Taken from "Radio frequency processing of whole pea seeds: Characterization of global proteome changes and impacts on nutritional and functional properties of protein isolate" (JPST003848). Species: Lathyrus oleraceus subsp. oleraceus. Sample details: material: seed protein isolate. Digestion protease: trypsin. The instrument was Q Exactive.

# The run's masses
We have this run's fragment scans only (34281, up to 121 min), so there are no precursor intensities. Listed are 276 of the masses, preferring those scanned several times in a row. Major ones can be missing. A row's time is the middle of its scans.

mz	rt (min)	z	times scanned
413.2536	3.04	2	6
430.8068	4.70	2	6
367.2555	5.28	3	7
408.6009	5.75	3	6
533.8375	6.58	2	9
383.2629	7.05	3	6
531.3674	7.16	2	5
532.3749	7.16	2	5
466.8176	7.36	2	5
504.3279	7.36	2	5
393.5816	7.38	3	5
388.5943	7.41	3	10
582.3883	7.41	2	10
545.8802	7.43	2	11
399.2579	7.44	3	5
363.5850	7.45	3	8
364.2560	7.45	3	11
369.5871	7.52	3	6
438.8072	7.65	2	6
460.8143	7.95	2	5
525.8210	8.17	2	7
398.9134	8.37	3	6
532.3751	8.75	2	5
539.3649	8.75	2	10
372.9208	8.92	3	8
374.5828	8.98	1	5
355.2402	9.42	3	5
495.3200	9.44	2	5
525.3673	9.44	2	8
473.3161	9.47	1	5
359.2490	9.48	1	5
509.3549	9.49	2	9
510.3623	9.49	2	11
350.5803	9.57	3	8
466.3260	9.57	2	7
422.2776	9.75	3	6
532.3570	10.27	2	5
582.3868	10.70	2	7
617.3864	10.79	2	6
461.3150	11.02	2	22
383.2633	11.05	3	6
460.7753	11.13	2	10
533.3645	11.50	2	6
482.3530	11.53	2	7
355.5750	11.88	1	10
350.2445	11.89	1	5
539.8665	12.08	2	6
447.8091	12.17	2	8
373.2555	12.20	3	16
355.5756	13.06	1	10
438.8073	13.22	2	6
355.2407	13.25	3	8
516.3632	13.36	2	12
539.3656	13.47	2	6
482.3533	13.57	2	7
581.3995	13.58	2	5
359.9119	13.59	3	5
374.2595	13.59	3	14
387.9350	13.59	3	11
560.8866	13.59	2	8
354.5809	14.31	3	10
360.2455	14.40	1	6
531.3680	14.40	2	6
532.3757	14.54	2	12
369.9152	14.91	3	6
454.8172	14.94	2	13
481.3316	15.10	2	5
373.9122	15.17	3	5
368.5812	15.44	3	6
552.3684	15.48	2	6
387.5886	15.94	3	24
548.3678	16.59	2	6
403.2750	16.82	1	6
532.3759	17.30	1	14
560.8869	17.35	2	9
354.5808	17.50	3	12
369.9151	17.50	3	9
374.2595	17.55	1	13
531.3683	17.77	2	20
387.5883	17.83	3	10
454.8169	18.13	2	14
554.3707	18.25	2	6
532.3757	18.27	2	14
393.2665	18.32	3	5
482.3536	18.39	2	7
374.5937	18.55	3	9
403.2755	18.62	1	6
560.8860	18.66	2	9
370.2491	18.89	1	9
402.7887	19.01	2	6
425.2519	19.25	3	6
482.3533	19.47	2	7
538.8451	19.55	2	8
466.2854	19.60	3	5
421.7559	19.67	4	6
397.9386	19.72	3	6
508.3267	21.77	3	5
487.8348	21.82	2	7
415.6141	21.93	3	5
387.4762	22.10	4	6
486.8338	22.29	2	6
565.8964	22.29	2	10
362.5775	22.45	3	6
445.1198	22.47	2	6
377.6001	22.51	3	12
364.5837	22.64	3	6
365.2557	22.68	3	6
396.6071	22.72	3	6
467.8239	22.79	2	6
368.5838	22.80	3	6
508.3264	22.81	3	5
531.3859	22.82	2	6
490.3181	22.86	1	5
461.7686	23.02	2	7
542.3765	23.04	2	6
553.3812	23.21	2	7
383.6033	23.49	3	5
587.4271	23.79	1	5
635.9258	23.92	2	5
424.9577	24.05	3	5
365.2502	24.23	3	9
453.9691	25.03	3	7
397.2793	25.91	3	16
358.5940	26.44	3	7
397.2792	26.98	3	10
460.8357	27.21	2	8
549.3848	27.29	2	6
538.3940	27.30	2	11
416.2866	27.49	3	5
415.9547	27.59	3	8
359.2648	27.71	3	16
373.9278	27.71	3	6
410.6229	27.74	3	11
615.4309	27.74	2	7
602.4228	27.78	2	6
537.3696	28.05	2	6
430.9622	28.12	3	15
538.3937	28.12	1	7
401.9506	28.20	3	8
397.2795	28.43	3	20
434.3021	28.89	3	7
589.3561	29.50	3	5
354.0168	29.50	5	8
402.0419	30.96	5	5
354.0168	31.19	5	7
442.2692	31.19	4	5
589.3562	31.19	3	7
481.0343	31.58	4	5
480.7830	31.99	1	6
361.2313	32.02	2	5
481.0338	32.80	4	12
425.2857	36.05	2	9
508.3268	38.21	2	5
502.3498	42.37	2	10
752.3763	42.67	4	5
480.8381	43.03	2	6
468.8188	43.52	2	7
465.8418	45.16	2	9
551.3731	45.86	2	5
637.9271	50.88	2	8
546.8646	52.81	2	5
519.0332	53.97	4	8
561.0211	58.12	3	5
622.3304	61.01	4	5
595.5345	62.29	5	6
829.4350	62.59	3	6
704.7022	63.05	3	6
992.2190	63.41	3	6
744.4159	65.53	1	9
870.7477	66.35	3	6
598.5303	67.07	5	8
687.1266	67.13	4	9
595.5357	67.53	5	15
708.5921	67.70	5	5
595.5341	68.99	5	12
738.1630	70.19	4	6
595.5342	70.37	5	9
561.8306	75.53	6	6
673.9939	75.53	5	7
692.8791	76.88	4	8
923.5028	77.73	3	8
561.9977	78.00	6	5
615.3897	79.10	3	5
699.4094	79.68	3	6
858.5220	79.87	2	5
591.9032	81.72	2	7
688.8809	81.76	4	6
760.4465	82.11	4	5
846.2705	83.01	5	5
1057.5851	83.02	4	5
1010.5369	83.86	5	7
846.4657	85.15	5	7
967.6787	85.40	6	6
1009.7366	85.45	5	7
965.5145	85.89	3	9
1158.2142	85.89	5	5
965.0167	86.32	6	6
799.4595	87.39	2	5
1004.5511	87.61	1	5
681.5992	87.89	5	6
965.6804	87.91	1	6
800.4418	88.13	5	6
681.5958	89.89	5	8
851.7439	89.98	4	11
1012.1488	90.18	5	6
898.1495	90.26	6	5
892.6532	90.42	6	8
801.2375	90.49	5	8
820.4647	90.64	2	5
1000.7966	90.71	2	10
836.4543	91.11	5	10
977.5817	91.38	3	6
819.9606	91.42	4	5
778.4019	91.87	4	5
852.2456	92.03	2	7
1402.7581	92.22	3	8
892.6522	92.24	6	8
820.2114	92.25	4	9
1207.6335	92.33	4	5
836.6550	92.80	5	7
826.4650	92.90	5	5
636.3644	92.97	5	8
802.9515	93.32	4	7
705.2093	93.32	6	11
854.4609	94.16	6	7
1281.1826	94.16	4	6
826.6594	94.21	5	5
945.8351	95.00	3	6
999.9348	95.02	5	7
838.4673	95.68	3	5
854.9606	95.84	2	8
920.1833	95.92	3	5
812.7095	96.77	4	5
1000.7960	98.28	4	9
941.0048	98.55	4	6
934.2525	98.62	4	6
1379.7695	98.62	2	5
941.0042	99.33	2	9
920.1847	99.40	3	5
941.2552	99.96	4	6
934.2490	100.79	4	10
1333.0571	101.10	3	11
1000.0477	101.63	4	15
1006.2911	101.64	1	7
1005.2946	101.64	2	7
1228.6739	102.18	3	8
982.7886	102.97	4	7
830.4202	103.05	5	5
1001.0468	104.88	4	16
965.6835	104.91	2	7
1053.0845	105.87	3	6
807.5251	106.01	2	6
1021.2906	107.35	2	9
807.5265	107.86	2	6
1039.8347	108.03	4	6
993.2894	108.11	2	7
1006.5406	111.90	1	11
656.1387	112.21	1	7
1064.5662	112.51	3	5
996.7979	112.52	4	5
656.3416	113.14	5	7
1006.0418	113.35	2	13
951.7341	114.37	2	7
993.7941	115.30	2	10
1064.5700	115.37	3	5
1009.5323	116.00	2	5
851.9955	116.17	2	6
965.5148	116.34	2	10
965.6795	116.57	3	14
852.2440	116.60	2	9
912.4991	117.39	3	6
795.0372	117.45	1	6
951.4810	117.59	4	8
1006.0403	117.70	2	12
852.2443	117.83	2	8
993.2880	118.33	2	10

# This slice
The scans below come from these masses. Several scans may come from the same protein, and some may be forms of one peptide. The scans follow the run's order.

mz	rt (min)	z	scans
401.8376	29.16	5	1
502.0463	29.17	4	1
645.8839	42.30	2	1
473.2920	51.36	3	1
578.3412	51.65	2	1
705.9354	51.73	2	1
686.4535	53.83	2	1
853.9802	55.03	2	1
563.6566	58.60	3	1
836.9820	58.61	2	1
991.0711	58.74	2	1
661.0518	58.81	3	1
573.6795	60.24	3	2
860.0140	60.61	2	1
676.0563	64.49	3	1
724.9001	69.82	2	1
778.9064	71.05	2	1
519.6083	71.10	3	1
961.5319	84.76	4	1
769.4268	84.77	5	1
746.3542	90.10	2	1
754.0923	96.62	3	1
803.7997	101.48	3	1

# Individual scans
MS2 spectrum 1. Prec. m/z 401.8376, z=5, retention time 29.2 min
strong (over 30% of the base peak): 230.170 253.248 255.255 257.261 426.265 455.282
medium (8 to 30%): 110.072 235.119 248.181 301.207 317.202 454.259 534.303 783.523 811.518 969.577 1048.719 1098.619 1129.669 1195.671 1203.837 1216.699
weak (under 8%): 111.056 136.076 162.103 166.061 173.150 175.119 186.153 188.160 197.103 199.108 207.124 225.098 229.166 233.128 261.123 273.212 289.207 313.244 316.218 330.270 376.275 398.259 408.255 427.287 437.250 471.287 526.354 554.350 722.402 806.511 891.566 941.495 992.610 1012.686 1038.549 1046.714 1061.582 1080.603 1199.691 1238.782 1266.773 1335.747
Peptide: [TMT6plex]-APGVPHSHTK[TMT6plex]PYVR selected as M+1 - 99%
From: 60S ribosomal protein L18 (KIW84_064091, A0A9D5AAL6)
Interpreted peaks: {"intact tag": 230.170, "b3": 455.282, "imm H": 110.072, "b1": 301.207, "y8": 1216.699, "y4": 534.303, "y7": 1129.669, "y6": 992.610, "a1": 273.212, "y1": 175.119, "a3": 427.287, "b2": 398.259, "y9-H2O": 1335.747, "y5": 891.566, "a4": 526.354, "imm Y": 136.076, "b4": 554.350, "y3": 437.250}

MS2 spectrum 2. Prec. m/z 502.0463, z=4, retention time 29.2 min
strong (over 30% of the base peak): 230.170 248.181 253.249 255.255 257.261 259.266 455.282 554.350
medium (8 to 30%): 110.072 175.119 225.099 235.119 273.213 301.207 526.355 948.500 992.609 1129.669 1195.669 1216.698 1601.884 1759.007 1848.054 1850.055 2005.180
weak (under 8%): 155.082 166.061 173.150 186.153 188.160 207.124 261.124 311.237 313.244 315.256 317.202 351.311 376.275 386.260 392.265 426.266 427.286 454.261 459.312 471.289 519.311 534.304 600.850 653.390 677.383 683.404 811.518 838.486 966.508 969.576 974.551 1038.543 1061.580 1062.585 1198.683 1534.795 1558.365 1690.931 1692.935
Peptide: [TMT6plex]-APGVPHSHTK[TMT6plex]PYVR selected as M+1 - 99%
From: 60S ribosomal protein L18 (KIW84_064091, A0A9D5AAL6)
Interpreted peaks: {"intact tag": 230.170, "b3": 455.282, "b4": 554.350, "y8": 1216.698, "b1": 301.207, "a4": 526.355, "imm H": 110.072, "y1": 175.119, "y7": 1129.669, "y6": 992.609, "a1": 273.213, "y4": 534.304, "a3": 427.286, "y8-H2O": 1198.683, "y9 2+": 677.383, "internal SHTK[TMT6plex]": 683.404}

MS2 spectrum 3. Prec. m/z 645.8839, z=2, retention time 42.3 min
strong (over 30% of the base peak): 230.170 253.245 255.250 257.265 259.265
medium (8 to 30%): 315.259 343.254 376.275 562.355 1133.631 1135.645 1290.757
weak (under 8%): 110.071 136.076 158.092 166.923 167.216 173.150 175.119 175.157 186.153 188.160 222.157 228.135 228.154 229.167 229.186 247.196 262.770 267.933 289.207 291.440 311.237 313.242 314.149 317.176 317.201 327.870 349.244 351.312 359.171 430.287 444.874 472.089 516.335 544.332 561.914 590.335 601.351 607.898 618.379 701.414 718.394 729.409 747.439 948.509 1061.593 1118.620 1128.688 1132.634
Peptide: [TMT6plex]-LSNGQWK[TMT6plex] - 90%
From: a variant or close relative of Protein transport protein S13 B (KIW84_020346, A0A9D5B7R5)
Interpreted peaks: {"intact tag": 230.170, "parent": 1290.757, "a1": 315.259, "b1": 343.254, "y1": 376.275, "y2": 562.355, "b5": 729.409, "b4": 601.351, "a5": 701.414, "y6": 948.509, "y4": 747.439, "b2": 430.287, "b3": 544.332, "a3": 516.335}

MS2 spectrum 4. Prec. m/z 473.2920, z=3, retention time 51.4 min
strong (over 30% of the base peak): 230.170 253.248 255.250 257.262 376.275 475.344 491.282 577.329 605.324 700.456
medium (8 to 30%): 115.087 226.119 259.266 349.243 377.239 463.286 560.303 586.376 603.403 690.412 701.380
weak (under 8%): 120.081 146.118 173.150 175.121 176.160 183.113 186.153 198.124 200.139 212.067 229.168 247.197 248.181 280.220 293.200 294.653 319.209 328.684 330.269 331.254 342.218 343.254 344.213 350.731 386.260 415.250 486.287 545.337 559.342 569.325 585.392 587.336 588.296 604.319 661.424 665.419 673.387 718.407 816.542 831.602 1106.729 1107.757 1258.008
Peptide: [TMT6plex]-FNNIPQVK[TMT6plex] - 99%
From: ATP citrate synthase (KIW84_014433, A0A9D5BMQ5)
Interpreted peaks: {"b3": 605.324, "b2": 491.282, "a3": 577.329, "intact tag": 230.170, "y1": 376.275, "y2": 475.344, "y4": 700.456, "b1": 377.239, "y3-NH3": 586.376, "internal PQ": 226.119, "a2": 463.286, "y3": 603.403, "b4-NH3": 701.380, "a1": 349.243, "a4": 690.412, "b3-NH3": 588.296, "b4": 718.407, "internal PQ-CO": 198.124, "y4-NH3 2+": 342.218, "imm F": 120.081, "y4 2+": 350.731, "y3-H2O": 585.392}

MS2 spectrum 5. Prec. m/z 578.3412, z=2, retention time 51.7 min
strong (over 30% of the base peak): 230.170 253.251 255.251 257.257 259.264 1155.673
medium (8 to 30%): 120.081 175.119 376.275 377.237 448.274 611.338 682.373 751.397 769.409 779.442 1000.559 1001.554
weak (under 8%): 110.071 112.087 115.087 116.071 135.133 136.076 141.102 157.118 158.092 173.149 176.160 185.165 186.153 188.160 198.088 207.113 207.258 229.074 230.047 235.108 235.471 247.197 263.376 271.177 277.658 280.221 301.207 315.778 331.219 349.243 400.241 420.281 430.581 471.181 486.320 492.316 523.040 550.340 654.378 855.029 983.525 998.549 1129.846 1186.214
Peptide: [TMT6plex]-FAYASVIR - 98%
From: quinol--cytochrome-c reductase (KIW84_033120, A0A9D4XW23)
Interpreted peaks: {"intact tag": 230.170, "parent": 1155.673, "y1": 175.119, "b5": 769.409, "b3": 611.338, "b4": 682.373, "b5-H2O": 751.397, "b2": 448.274, "b1": 377.237, "imm F": 120.081, "y7": 779.442, "y1-NH3": 158.092, "y2-NH3": 271.177, "a1": 349.243, "imm Y": 136.076, "a2": 420.281, "a4": 654.378, "imm R-NH3": 112.087}

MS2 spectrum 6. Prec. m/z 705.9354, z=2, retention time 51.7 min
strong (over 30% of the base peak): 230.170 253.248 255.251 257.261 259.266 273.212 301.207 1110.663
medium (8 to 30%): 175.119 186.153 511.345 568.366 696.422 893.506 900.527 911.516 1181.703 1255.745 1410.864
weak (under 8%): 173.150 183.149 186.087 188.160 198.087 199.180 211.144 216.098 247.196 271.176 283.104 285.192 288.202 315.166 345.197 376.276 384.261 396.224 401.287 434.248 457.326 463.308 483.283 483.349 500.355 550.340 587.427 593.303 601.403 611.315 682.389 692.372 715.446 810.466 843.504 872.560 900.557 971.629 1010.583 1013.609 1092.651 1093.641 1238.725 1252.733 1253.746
Peptide: [TMT6plex]-APLGQNTVLLR - 99%
From: 60S ribosomal protein L18 (KIW84_064091, A0A9D5AAL6)
Interpreted peaks: {"intact tag": 230.170, "y10": 1110.663, "a1": 273.212, "b1": 301.207, "parent": 1410.864, "y1": 175.119, "b7": 911.516, "b3": 511.345, "y8": 900.527, "b5": 696.422, "b7-H2O": 893.506, "b4": 568.366, "internal PLGQ": 396.224, "y9": 1013.609, "internal NTV": 315.166, "b6": 810.466, "y2-NH3": 271.176, "b8": 1010.583, "y10-NH3": 1093.641, "y3": 401.287, "y6": 715.446, "y2": 288.202, "y4": 500.355, "y10-H2O": 1092.651, "y3-NH3": 384.261, "a3": 483.349, "internal PLGQNT": 611.315, "y5": 601.403, "y7": 843.504}

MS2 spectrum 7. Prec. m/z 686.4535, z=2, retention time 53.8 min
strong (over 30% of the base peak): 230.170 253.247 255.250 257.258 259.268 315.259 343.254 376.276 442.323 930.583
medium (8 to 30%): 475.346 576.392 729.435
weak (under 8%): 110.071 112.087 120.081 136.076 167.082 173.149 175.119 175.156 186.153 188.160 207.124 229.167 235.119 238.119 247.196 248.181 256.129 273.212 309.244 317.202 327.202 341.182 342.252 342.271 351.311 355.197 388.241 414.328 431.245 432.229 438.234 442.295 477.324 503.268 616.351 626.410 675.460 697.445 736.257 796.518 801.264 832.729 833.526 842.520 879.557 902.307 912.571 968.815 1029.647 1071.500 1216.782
Peptide: [TMT6plex]-IVPSAVTVK[TMT6plex] - 99%
From: adenylate kinase (KIW84_074780, A0A9D4VSC0)
Interpreted peaks: {"intact tag": 230.170, "b1": 343.254, "a1": 315.259, "y1": 376.276, "y7": 930.583, "b2": 442.323, "y3": 576.392, "y2": 475.346, "b5": 697.445, "a2": 414.328, "internal PSA": 256.129, "y4": 675.460, "internal PSA-H2O": 238.119, "internal VPSA": 355.197, "y6": 833.526, "b6": 796.518, "b7-H2O": 879.557, "y8": 1029.647, "y7-H2O": 912.571, "b4": 626.410}

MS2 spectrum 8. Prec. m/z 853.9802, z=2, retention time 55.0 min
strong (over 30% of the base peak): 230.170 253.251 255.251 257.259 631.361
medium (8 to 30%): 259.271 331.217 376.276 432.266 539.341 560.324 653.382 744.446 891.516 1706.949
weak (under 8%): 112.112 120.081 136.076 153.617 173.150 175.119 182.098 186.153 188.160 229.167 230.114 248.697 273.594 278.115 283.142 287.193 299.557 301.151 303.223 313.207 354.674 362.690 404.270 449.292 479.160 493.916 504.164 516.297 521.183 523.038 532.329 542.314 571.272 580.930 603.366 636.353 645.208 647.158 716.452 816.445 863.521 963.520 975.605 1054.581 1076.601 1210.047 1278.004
Peptide: [TMT6plex]-TTQALFYNYK[TMT6plex] - 99%
From: ATP citrate synthase (KIW84_014433, A0A9D5BMQ5)
Interpreted peaks: {"intact tag": 230.170, "b4": 631.361, "b5": 744.446, "b3": 560.324, "b6": 891.516, "y1": 376.276, "b2": 432.266, "y3": 653.382, "parent": 1706.949, "b1": 331.217, "y2": 539.341, "y5": 963.520, "y4": 816.445, "a1": 303.223, "a4": 603.366, "a5": 716.452, "y6": 1076.601, "internal TQA": 301.151, "b7": 1054.581, "imm Y": 136.076, "a3": 532.329, "b3-H2O": 542.314, "imm F": 120.081, "a6": 863.521, "a2": 404.270, "y3-NH3": 636.353, "internal TQA-H2O": 283.142}

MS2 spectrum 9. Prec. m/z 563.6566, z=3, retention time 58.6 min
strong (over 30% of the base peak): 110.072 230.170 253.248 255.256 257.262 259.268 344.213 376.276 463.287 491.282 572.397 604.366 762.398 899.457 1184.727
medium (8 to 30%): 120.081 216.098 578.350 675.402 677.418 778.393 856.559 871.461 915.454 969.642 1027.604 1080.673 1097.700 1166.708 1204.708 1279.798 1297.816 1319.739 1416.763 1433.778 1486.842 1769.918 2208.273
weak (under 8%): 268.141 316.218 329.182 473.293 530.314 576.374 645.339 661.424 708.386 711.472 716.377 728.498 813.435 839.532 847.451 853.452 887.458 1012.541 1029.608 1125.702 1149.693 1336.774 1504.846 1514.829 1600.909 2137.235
Peptide: [TMT6plex]-FNVGDHLVW[Oxidation]K[TMT6plex] - 90%
From: Phytocyanin domain-containing protein (KIW84_051134, A0A9D4WNC8)
Interpreted peaks: {"b2": 491.282, "intact tag": 230.170, "b5": 762.398, "y1": 376.276, "imm H": 110.072, "b6": 899.457, "a2": 463.287, "a6": 871.461, "y2": 578.350, "imm F": 120.081, "y3": 677.418, "b7": 1012.541}

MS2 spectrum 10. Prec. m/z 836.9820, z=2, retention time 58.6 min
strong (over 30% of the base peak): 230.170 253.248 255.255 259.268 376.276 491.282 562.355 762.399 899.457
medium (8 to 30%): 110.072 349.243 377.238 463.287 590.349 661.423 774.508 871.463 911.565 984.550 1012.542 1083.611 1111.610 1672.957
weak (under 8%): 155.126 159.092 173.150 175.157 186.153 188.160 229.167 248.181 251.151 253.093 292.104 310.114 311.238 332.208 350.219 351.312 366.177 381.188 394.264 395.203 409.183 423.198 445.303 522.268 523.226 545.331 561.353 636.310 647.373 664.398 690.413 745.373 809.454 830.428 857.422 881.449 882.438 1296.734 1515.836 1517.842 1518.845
Relative to scan 9, this peptide measures about 16.00 Da lighter. Recurring here: scan 9's b2, b5, b6, b7 and y1. Moved by the same mass: scan 9's y2 to 562.355, y3 to 661.423.
Peptide: [TMT6plex]-FNVGDHLVWK[TMT6plex] - 99%
From: Phytocyanin domain-containing protein (KIW84_051134, A0A9D4WNC8)
Interpreted peaks: {"b5": 762.399, "intact tag": 230.170, "y2": 562.355, "b6": 899.457, "b2": 491.282, "y1": 376.276, "y3": 661.423, "a6": 871.463, "parent": 1672.957, "b7": 1012.542, "b1": 377.238, "y5": 911.565, "y4": 774.508, "imm H": 110.072, "a1": 349.243, "y7": 1083.611, "a7": 984.550, "b8": 1111.610, "a2": 463.287, "b3": 590.349, "b4": 647.373, "internal GDH": 310.114, "internal GDHL": 423.198, "internal HL": 251.151, "y9": 1296.734, "internal HLV": 350.219, "y2-NH3": 545.331, "b6-H2O": 881.449, "internal DH": 253.093, "internal DHL": 366.177, "b5-NH3": 745.373, "b6-NH3": 882.438, "imm W": 159.092, "internal VGDH": 409.183}

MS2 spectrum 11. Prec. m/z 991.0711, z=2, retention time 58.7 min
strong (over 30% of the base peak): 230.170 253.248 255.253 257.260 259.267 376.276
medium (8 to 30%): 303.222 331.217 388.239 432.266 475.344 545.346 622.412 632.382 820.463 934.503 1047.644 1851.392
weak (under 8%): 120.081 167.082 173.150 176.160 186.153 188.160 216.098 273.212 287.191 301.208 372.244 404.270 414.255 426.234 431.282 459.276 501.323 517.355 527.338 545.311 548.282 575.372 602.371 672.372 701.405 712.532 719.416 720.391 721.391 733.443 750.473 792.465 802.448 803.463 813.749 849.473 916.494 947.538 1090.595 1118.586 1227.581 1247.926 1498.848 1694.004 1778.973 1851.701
Peptide: [TMT6plex]-TTLSSTNPSLQFVK[TMT6plex] - 99%
From: NAD(P)-binding domain-containing protein (KIW84_041239, A0A9D4X7J3)
Interpreted peaks: {"intact tag": 230.170, "y1": 376.276, "y7": 1047.644, "b7": 934.503, "b2": 432.266, "b4": 632.382, "y3": 622.412, "y2": 475.344, "b1": 331.217, "b6": 820.463, "b3": 545.346, "a1": 303.222, "b5": 719.416, "b7-H2O": 916.494, "y4": 750.473, "a3": 517.355, "b6-H2O": 802.448, "internal PSLQ": 426.234, "b9": 1118.586, "y4-NH3": 733.443, "a9": 1090.595, "a6": 792.465, "a2": 404.270, "internal PSLQFV": 672.372, "b5-H2O": 701.405, "b3-H2O": 527.338, "b2-H2O": 414.255, "imm F": 120.081}

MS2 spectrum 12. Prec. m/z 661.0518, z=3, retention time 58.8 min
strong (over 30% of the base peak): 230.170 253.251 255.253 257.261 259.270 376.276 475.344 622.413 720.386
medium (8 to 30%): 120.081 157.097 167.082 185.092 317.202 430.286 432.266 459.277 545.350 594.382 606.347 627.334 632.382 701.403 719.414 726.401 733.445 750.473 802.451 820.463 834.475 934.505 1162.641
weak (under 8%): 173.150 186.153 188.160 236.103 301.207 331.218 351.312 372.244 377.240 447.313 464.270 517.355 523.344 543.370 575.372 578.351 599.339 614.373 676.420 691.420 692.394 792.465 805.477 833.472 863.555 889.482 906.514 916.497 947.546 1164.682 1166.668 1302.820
The same neutral mass as scan 11, in a different charge state and at about the same time. Recurring here: that scan's b4, b5, b6, b7, y1, y2, y3 and y4.
Peptide: [TMT6plex]-TTLSSTNPSLQFVK[TMT6plex] - 99%
From: NAD(P)-binding domain-containing protein (KIW84_041239, A0A9D4X7J3)
Interpreted peaks: {"intact tag": 230.170, "y1": 376.276, "y2": 475.344, "y3": 622.413, "b7": 934.505, "b3": 545.350, "b4": 632.382, "y4": 750.473, "b6": 820.463, "b2": 432.266, "b6-H2O": 802.451, "b5": 719.414, "b5-H2O": 701.403, "y4-NH3": 733.445, "imm F": 120.081, "b7-H2O": 916.497, "y5": 863.555, "b1": 331.218, "a7": 906.514, "a3": 517.355, "a5": 691.420, "a6": 792.465, "b4-H2O": 614.373}

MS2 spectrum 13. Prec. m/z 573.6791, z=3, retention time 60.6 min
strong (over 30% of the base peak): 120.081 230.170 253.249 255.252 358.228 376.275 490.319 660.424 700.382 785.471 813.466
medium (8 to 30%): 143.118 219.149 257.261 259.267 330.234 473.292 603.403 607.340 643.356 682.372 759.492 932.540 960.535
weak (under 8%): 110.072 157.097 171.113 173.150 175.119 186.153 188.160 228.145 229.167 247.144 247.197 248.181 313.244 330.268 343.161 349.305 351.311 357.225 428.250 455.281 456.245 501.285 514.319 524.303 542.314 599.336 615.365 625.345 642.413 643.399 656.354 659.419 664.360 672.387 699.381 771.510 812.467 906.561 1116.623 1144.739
Peptide: [TMT6plex]-QPSTGLFVGLNK[TMT6plex] - 99%
From: 60S ribosomal protein L36 (KIW84_065354, A0A9D5A9M6)
Interpreted peaks: {"b5": 700.382, "b6": 813.466, "imm F": 120.081, "y4": 660.424, "b1": 358.228, "y2": 490.319, "intact tag": 230.170, "a6": 785.471, "y1": 376.275, "b7": 960.535, "b5-H2O": 682.372, "a1": 330.234, "y3": 603.403, "y5": 759.492, "internal GL-CO": 143.118, "a7": 932.540, "y2-NH3": 473.292, "b4": 643.356, "internal FV-CO": 219.149, "b3": 542.314, "a5": 672.387, "b4-H2O": 625.345, "b3-H2O": 524.303, "y4-NH3": 643.399, "a4": 615.365, "internal FV": 247.144, "b9": 1116.623, "internal GL": 171.113, "internal VG": 157.097, "b2": 455.281, "y6": 906.561, "internal PSTG": 343.161, "internal PSTGL": 456.245, "a3": 514.319, "y4-H2O": 642.413}

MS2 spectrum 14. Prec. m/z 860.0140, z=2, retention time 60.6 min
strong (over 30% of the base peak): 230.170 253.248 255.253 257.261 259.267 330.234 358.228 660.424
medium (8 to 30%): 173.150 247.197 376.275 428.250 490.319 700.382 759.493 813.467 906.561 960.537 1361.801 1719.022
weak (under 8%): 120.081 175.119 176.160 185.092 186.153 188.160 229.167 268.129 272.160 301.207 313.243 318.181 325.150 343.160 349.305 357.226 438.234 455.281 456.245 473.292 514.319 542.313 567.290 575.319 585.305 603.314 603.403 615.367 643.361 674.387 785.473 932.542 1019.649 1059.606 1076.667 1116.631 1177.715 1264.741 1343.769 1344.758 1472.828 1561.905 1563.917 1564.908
Same neutral mass as scan 13, at another charge and at about the same time. The peaks in common include that scan's b7, b9, y1, y2, y3, y4, y5 and y6.
Peptide: [TMT6plex]-QPSTGLFVGLNK[TMT6plex] - 99%
From: 60S ribosomal protein L36 (KIW84_065354, A0A9D5A9M6)
Interpreted peaks: {"intact tag": 230.170, "b1": 358.228, "a1": 330.234, "y4": 660.424, "y11": 1361.801, "y1": 376.275, "y6": 906.561, "y5": 759.493, "parent": 1719.022, "b6": 813.467, "y2": 490.319, "b7": 960.537, "b5": 700.382, "y3": 603.403, "a6": 785.473, "internal PSTGL": 456.245, "b3": 542.313, "internal PSTG": 343.160, "internal PSTGLF": 603.314, "y9": 1177.715, "y8": 1076.667, "imm F": 120.081, "a7": 932.542, "y2-NH3": 473.292, "b8": 1059.606, "internal TGL": 272.160, "b4": 643.361, "b9": 1116.631, "y7": 1019.649, "internal GLF": 318.181, "a3": 514.319, "y10": 1264.741, "b2": 455.281, "a4": 615.367}

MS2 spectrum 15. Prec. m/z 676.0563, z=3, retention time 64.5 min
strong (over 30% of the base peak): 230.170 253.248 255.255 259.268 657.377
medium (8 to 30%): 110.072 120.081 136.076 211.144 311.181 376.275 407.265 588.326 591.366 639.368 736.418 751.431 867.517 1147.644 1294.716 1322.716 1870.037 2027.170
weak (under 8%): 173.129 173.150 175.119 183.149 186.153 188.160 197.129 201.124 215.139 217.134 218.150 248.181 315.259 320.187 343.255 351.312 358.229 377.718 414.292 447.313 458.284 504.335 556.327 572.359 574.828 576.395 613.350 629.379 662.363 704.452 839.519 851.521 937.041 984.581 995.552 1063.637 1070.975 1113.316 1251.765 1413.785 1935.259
Peptide: [TMT6plex]-LDRPGPFYFISGAK[TMT6plex] - 99%
From: Phytocyanin domain-containing protein (KIW84_051134, A0A9D4WNC8)
Interpreted peaks: {"intact tag": 230.170, "y4": 591.366, "y1": 376.275, "imm Y": 136.076, "a9": 1294.716, "b5-NH3": 751.431, "imm F": 120.081, "b9": 1322.716, "b8 2+": 588.326, "y6": 851.521, "y3": 504.335, "y5": 704.452, "b7-NH3": 995.552, "a1": 315.259, "b1": 343.255, "y2": 447.313, "b2": 458.284}

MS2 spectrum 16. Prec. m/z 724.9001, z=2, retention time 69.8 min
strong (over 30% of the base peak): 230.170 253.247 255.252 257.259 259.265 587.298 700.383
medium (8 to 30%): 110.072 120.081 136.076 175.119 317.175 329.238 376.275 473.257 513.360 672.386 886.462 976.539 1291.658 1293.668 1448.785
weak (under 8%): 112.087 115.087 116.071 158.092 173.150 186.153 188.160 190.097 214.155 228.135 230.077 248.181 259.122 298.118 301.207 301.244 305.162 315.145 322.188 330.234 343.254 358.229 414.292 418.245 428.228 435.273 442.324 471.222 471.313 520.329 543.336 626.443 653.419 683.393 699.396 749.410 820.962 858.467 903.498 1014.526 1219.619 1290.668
Peptide: [TMT6plex]-QDNIWQLFR - 99%
From: starch synthase (KIW84_043458, A0A9D4XDW8)
Interpreted peaks: {"intact tag": 230.170, "b3": 587.298, "b4": 700.383, "imm F": 120.081, "y1": 175.119, "parent": 1448.785, "y7": 976.539, "b2": 473.257, "a4": 672.386, "b5": 886.462, "y1-NH3": 158.092, "b1": 358.229, "a5": 858.467, "b6": 1014.526, "y5": 749.410, "a1": 330.234, "y3-NH3": 418.245, "imm R-NH3": 112.087, "y2": 322.188, "internal IWQ": 428.228, "y3": 435.273, "y2-NH3": 305.162}

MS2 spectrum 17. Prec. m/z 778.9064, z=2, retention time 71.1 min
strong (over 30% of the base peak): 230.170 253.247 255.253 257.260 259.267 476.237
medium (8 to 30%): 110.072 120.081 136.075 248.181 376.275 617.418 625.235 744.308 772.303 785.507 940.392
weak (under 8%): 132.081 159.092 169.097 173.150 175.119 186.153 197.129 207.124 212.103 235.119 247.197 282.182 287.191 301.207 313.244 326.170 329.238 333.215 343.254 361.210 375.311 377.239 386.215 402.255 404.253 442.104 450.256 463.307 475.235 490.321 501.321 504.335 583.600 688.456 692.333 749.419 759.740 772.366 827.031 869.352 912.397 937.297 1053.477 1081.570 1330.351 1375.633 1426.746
Peptide: [+229.1629]-MDC[+45.9877]FPALQK[+229.1629] - 90%
From: Protein transport protein S13 B (KIW84_020346, A0A9D5B7R5)
Interpreted peaks: {"intact tag": 230.170, "b2": 476.237, "y1": 376.275, "y5": 785.507, "a4": 744.308, "b3": 625.235, "b4": 772.303, "b6": 940.392, "y3": 617.418, "imm F": 120.081, "y2": 504.335, "b7": 1053.477, "b1": 361.210, "b5": 869.352, "y7": 1081.570, "a6": 912.397, "a1": 333.215, "y4": 688.456, "internal PAL": 282.182}

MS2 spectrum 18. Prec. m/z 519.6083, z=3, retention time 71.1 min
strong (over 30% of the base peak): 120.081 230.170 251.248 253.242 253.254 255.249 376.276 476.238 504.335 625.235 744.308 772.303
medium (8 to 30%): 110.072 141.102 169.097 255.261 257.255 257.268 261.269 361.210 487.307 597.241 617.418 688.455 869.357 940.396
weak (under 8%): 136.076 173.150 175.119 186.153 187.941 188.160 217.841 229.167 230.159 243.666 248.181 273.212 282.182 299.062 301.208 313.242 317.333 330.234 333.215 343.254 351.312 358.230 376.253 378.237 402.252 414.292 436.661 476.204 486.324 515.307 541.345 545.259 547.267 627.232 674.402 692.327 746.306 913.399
The same neutral mass as scan 17, in a different charge state and at about the same time. Recurring here: scan 17's b3, b4, b5, b6, y1, y2, y3 and y4.
Peptide: [+229.1629]-MDC[+45.9877]FPALQK[+229.1629] - 90%
From: Protein transport protein S13 B (KIW84_020346, A0A9D5B7R5)
Interpreted peaks: {"b2": 476.238, "b3": 625.235, "b4": 772.303, "a4": 744.308, "y1": 376.276, "y2": 504.335, "imm F": 120.081, "intact tag": 230.170, "y3": 617.418, "y2-NH3": 487.307, "a3": 597.241, "internal PA": 169.097, "y4": 688.455, "b5": 869.357, "b6": 940.396, "b1": 361.210, "internal PA-CO": 141.102, "y2-H2O": 486.324, "a1": 333.215, "internal PAL": 282.182}

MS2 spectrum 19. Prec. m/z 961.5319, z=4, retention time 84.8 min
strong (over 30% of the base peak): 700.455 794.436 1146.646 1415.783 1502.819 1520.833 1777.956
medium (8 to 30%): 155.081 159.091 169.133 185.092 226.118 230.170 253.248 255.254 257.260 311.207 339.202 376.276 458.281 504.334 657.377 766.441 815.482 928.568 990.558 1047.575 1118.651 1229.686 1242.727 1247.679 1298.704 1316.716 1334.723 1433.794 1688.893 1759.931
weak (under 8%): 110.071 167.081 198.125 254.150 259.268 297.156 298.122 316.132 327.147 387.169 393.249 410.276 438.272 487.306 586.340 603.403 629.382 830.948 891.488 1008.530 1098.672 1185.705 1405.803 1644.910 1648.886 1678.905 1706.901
Peptide: [TMT6plex]-IDQAHPVGVTSVSWAPSMAPGALVGSGLLDPVQK[TMT6plex] - 99%
From: Protein transport protein S13 B (KIW84_020346, A0A9D5B7R5)
Interpreted peaks: {"y4": 700.455, "b13-H2O": 1502.819, "b5": 794.436, "b13": 1520.833, "b12-H2O": 1415.783, "b9": 1146.646, "b15": 1777.956, "internal APG": 226.118, "b11-H2O": 1316.716, "y2": 504.334, "b8": 1047.575, "y5": 815.482, "b4": 657.377, "y1": 376.276, "b7": 990.558, "y24 2+": 1298.704, "b11": 1334.723, "b14-H2O": 1688.893, "a5": 766.441, "b10-H2O": 1229.686, "intact tag": 230.170, "b15-H2O": 1759.931, "internal PGAL": 339.202, "internal PG": 155.081, "imm W": 159.091, "b2": 458.281, "b12": 1433.794, "y10": 1242.727, "y6": 928.568, "a9": 1118.651, "internal PS": 185.092, "b3": 586.340, "internal PSM": 316.132, "internal APSM": 387.169, "internal PSM-H2O": 298.122, "b14": 1706.901, "imm H": 110.071, "a14": 1678.905, "internal PS-H2O": 167.081, "y2-NH3": 487.306, "b6": 891.488, "y3": 603.403, "internal PGALV": 438.272, "y8": 1098.672, "a12": 1405.803, "a4": 629.382, "y9": 1185.705, "internal PVG": 254.150, "internal APGA": 297.156}

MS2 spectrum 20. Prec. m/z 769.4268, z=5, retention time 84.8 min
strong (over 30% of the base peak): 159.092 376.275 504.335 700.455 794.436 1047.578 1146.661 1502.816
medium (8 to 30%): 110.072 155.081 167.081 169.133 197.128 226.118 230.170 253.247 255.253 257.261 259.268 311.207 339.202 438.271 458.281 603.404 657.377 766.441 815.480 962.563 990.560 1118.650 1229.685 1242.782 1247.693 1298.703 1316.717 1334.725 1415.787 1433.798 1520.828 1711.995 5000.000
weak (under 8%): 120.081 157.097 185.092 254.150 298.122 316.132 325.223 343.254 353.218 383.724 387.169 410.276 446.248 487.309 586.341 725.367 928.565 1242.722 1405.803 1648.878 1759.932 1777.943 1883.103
The same neutral mass as scan 19, at another charge and at about the same time. Recurring here: that scan's y1, y2, y3, y4, y5, y6, y10 and y24 2+.
Peptide: [TMT6plex]-IDQAHPVGVTSVSWAPSMAPGALVGSGLLDPVQK[TMT6plex] - 99%
From: Protein transport protein S13 B (KIW84_020346, A0A9D5B7R5)
Interpreted peaks: {"y4": 700.455, "b5": 794.436, "b13-H2O": 1502.816, "imm W": 159.092, "y2": 504.335, "b8": 1047.578, "y1": 376.275, "intact tag": 230.170, "b11-H2O": 1316.717, "y24 2+": 1298.703, "internal APG": 226.118, "b13": 1520.828, "b12-H2O": 1415.787, "b4": 657.377, "b7": 990.560, "b10-H2O": 1229.685, "internal PGAL": 339.202, "b11": 1334.725, "internal PV-CO": 169.133, "b2": 458.281, "y5": 815.480, "a7": 962.563, "imm H": 110.072, "b10": 1247.693, "a5": 766.441, "y3": 603.404, "internal PV": 197.128, "internal PS-H2O": 167.081, "internal PG": 155.081, "b12": 1433.798, "internal PGALV": 438.271, "internal APSM": 387.169, "internal PSM-H2O": 298.122, "internal PS": 185.092, "b15": 1777.943, "a12": 1405.803, "internal PSM": 316.132, "b3": 586.341, "b15-H2O": 1759.932, "internal PVG": 254.150, "y6": 928.565, "b6 2+": 446.248, "y2-NH3": 487.309, "b1": 343.254, "internal PVGV": 353.218, "y10": 1242.722, "internal VG": 157.097}

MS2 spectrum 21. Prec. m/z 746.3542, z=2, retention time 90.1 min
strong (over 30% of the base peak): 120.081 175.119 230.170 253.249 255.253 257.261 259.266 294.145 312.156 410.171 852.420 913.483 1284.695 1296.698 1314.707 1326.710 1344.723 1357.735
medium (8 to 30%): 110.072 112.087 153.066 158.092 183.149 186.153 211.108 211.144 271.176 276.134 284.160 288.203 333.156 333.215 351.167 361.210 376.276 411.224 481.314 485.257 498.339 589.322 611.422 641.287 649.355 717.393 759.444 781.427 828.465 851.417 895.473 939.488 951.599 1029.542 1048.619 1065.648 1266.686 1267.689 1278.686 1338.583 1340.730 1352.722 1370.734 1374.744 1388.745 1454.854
Peptide: [+229.1629]-MLDFDFLC[+45.9877]GR - 90%
From: ATP citrate synthase (KIW84_014433, A0A9D5BMQ5)
Interpreted peaks: {"intact tag": 230.170, "y1": 175.119, "imm F": 120.081, "b3": 589.322, "y5": 641.287, "b1": 361.210, "y1-NH3": 158.092, "a1": 333.215, "b5": 851.417, "imm R-NH3": 112.087}

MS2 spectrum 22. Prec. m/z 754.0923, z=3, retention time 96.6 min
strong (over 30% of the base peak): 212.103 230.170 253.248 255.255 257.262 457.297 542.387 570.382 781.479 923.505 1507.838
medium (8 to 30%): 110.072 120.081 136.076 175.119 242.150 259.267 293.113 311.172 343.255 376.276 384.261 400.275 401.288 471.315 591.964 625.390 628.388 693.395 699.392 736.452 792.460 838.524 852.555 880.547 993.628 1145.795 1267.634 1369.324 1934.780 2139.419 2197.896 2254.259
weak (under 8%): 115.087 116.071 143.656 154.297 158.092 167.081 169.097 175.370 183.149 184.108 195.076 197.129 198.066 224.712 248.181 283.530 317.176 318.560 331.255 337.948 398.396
Peptide: [TMT6plex]-LNLPNVLQTDMVYELLR - 99%
From: 2-phosphoglycerate kinase (KIW84_074827, A0A9D4VTU7)
Interpreted peaks: {"b5": 781.479, "b3": 570.382, "b2": 457.297, "intact tag": 230.170, "y7": 923.505, "internal PN": 212.103, "a3": 542.387, "y1": 175.119, "y5": 693.395, "y6": 792.460, "b1": 343.255, "b6": 880.547, "y10": 1267.634, "a6": 852.555, "imm Y": 136.076, "y3": 401.288, "b7": 993.628, "internal YE": 293.113, "internal LQ": 242.150, "internal PNV": 311.172, "y3-NH3": 384.261, "internal PN-CO": 184.108, "y1-NH3": 158.092}

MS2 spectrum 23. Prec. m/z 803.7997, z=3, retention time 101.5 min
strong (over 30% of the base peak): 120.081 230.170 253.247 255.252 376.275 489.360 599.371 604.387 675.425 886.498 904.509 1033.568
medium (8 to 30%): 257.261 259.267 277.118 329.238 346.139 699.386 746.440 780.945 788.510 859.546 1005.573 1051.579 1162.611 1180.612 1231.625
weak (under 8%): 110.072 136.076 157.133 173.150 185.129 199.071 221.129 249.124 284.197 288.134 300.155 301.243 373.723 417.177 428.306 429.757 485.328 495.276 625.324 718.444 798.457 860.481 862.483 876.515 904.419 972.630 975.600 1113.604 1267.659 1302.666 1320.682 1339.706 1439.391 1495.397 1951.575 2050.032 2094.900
Peptide: [TMT6plex]-VVGNFGTFESAVLAIADLK[TMT6plex] - 99%
From: Saccharopine dehydrogenase NADP binding domain-containing protein (KIW84_011783, A0A9D5BFY4)
Interpreted peaks: {"b7": 904.509, "imm F": 120.081, "b7-H2O": 886.498, "y2": 489.360, "y1": 376.275, "b4": 599.371, "intact tag": 230.170, "b8-H2O": 1033.568, "y4": 675.425, "y3": 604.387, "b5": 746.440, "y5": 788.510, "y6": 859.546, "b8": 1051.579, "b1": 329.238, "internal FE": 277.118, "b9": 1180.612, "b9-H2O": 1162.611, "b2": 428.306, "internal LA": 185.129, "a7": 876.515, "y7": 972.630, "b11-H2O": 1320.682, "b3": 485.328, "internal TF": 249.124, "internal LA-CO": 157.133, "b10": 1267.659, "a5": 718.444, "internal TF-CO": 221.129, "internal IAD": 300.155, "a1": 301.243, "internal AVL": 284.197}

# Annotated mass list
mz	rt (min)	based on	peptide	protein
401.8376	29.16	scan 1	[TMT6plex]-APGVPHSHTK[TMT6plex]PYVR selected as M+1	60S ribosomal protein L18 (A0A9D5AAL6)
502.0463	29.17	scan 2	[TMT6plex]-APGVPHSHTK[TMT6plex]PYVR selected as M+1	60S ribosomal protein L18 (A0A9D5AAL6)
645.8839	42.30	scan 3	[TMT6plex]-LSNGQWK[TMT6plex]	a variant or close relative of Protein transport protein S13 B (A0A9D5B7R5)
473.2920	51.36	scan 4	[TMT6plex]-FNNIPQVK[TMT6plex]	ATP citrate synthase (A0A9D5BMQ5)
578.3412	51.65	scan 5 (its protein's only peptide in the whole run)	[TMT6plex]-FAYASVIR	quinol--cytochrome-c reductase (A0A9D4XW23) (rests on one peptide)
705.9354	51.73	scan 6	[TMT6plex]-APLGQNTVLLR	60S ribosomal protein L18 (A0A9D5AAL6)
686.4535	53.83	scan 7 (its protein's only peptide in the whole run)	[TMT6plex]-IVPSAVTVK[TMT6plex]	adenylate kinase (A0A9D4VSC0) (rests on one peptide)
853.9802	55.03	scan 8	[TMT6plex]-TTQALFYNYK[TMT6plex]	ATP citrate synthase (A0A9D5BMQ5)
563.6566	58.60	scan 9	[TMT6plex]-FNVGDHLVW[Oxidation]K[TMT6plex]	Phytocyanin domain-containing protein (A0A9D4WNC8)
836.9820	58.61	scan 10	[TMT6plex]-FNVGDHLVWK[TMT6plex]	Phytocyanin domain-containing protein (A0A9D4WNC8)
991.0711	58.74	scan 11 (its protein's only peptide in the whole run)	[TMT6plex]-TTLSSTNPSLQFVK[TMT6plex]	NAD(P)-binding domain-containing protein (A0A9D4X7J3) (rests on one peptide)
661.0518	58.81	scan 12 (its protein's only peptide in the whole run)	[TMT6plex]-TTLSSTNPSLQFVK[TMT6plex]	NAD(P)-binding domain-containing protein (A0A9D4X7J3) (rests on one peptide)
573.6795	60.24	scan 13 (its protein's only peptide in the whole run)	[TMT6plex]-QPSTGLFVGLNK[TMT6plex]	60S ribosomal protein L36 (A0A9D5A9M6) (rests on one peptide)
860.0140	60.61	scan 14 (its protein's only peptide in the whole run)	[TMT6plex]-QPSTGLFVGLNK[TMT6plex]	60S ribosomal protein L36 (A0A9D5A9M6) (rests on one peptide)
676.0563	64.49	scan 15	[TMT6plex]-LDRPGPFYFISGAK[TMT6plex]	Phytocyanin domain-containing protein (A0A9D4WNC8)
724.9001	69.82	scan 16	[TMT6plex]-QDNIWQLFR	starch synthase (A0A9D4XDW8)
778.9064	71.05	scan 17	[+229.1629]-MDC[+45.9877]FPALQK[+229.1629]	Protein transport protein S13 B (A0A9D5B7R5)
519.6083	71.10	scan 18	[+229.1629]-MDC[+45.9877]FPALQK[+229.1629]	Protein transport protein S13 B (A0A9D5B7R5)
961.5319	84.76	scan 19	[TMT6plex]-IDQAHPVGVTSVSWAPSMAPGALVGSGLLDPVQK[TMT6plex]	Protein transport protein S13 B (A0A9D5B7R5)
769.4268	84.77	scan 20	[TMT6plex]-IDQAHPVGVTSVSWAPSMAPGALVGSGLLDPVQK[TMT6plex]	Protein transport protein S13 B (A0A9D5B7R5)
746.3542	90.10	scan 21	[+229.1629]-MLDFDFLC[+45.9877]GR	ATP citrate synthase (A0A9D5BMQ5)
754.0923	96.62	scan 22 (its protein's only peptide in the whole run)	[TMT6plex]-LNLPNVLQTDMVYELLR	2-phosphoglycerate kinase (A0A9D4VTU7) (rests on one peptide)
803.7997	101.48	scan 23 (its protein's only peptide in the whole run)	[TMT6plex]-VVGNFGTFESAVLAIADLK[TMT6plex]	Saccharopine dehydrogenase NADP binding domain-containing protein (A0A9D5BFY4) (rests on one peptide)

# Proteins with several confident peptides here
- Scans 1, 2 and 6: 2 peptides of 60S ribosomal protein L18 (KIW84_064091, A0A9D5AAL6). These scans cover residues 154-164 and 179-192 of its 212 residues.
- Scans 3, 17, 18, 19 and 20: 3 peptides of Protein transport protein S13 B (KIW84_020346, A0A9D5B7R5) or of its close relatives.
- Scans 4, 8 and 21: 3 peptides of ATP citrate synthase (KIW84_014433, A0A9D5BMQ5). These scans cover residues 10-19, 26-35 and 217-224 of its 608 residues.
- Scans 9, 10 and 15: 2 peptides of Phytocyanin domain-containing protein (KIW84_051134, A0A9D4WNC8). These scans cover residues 55-64 and 101-114 of its 185 residues.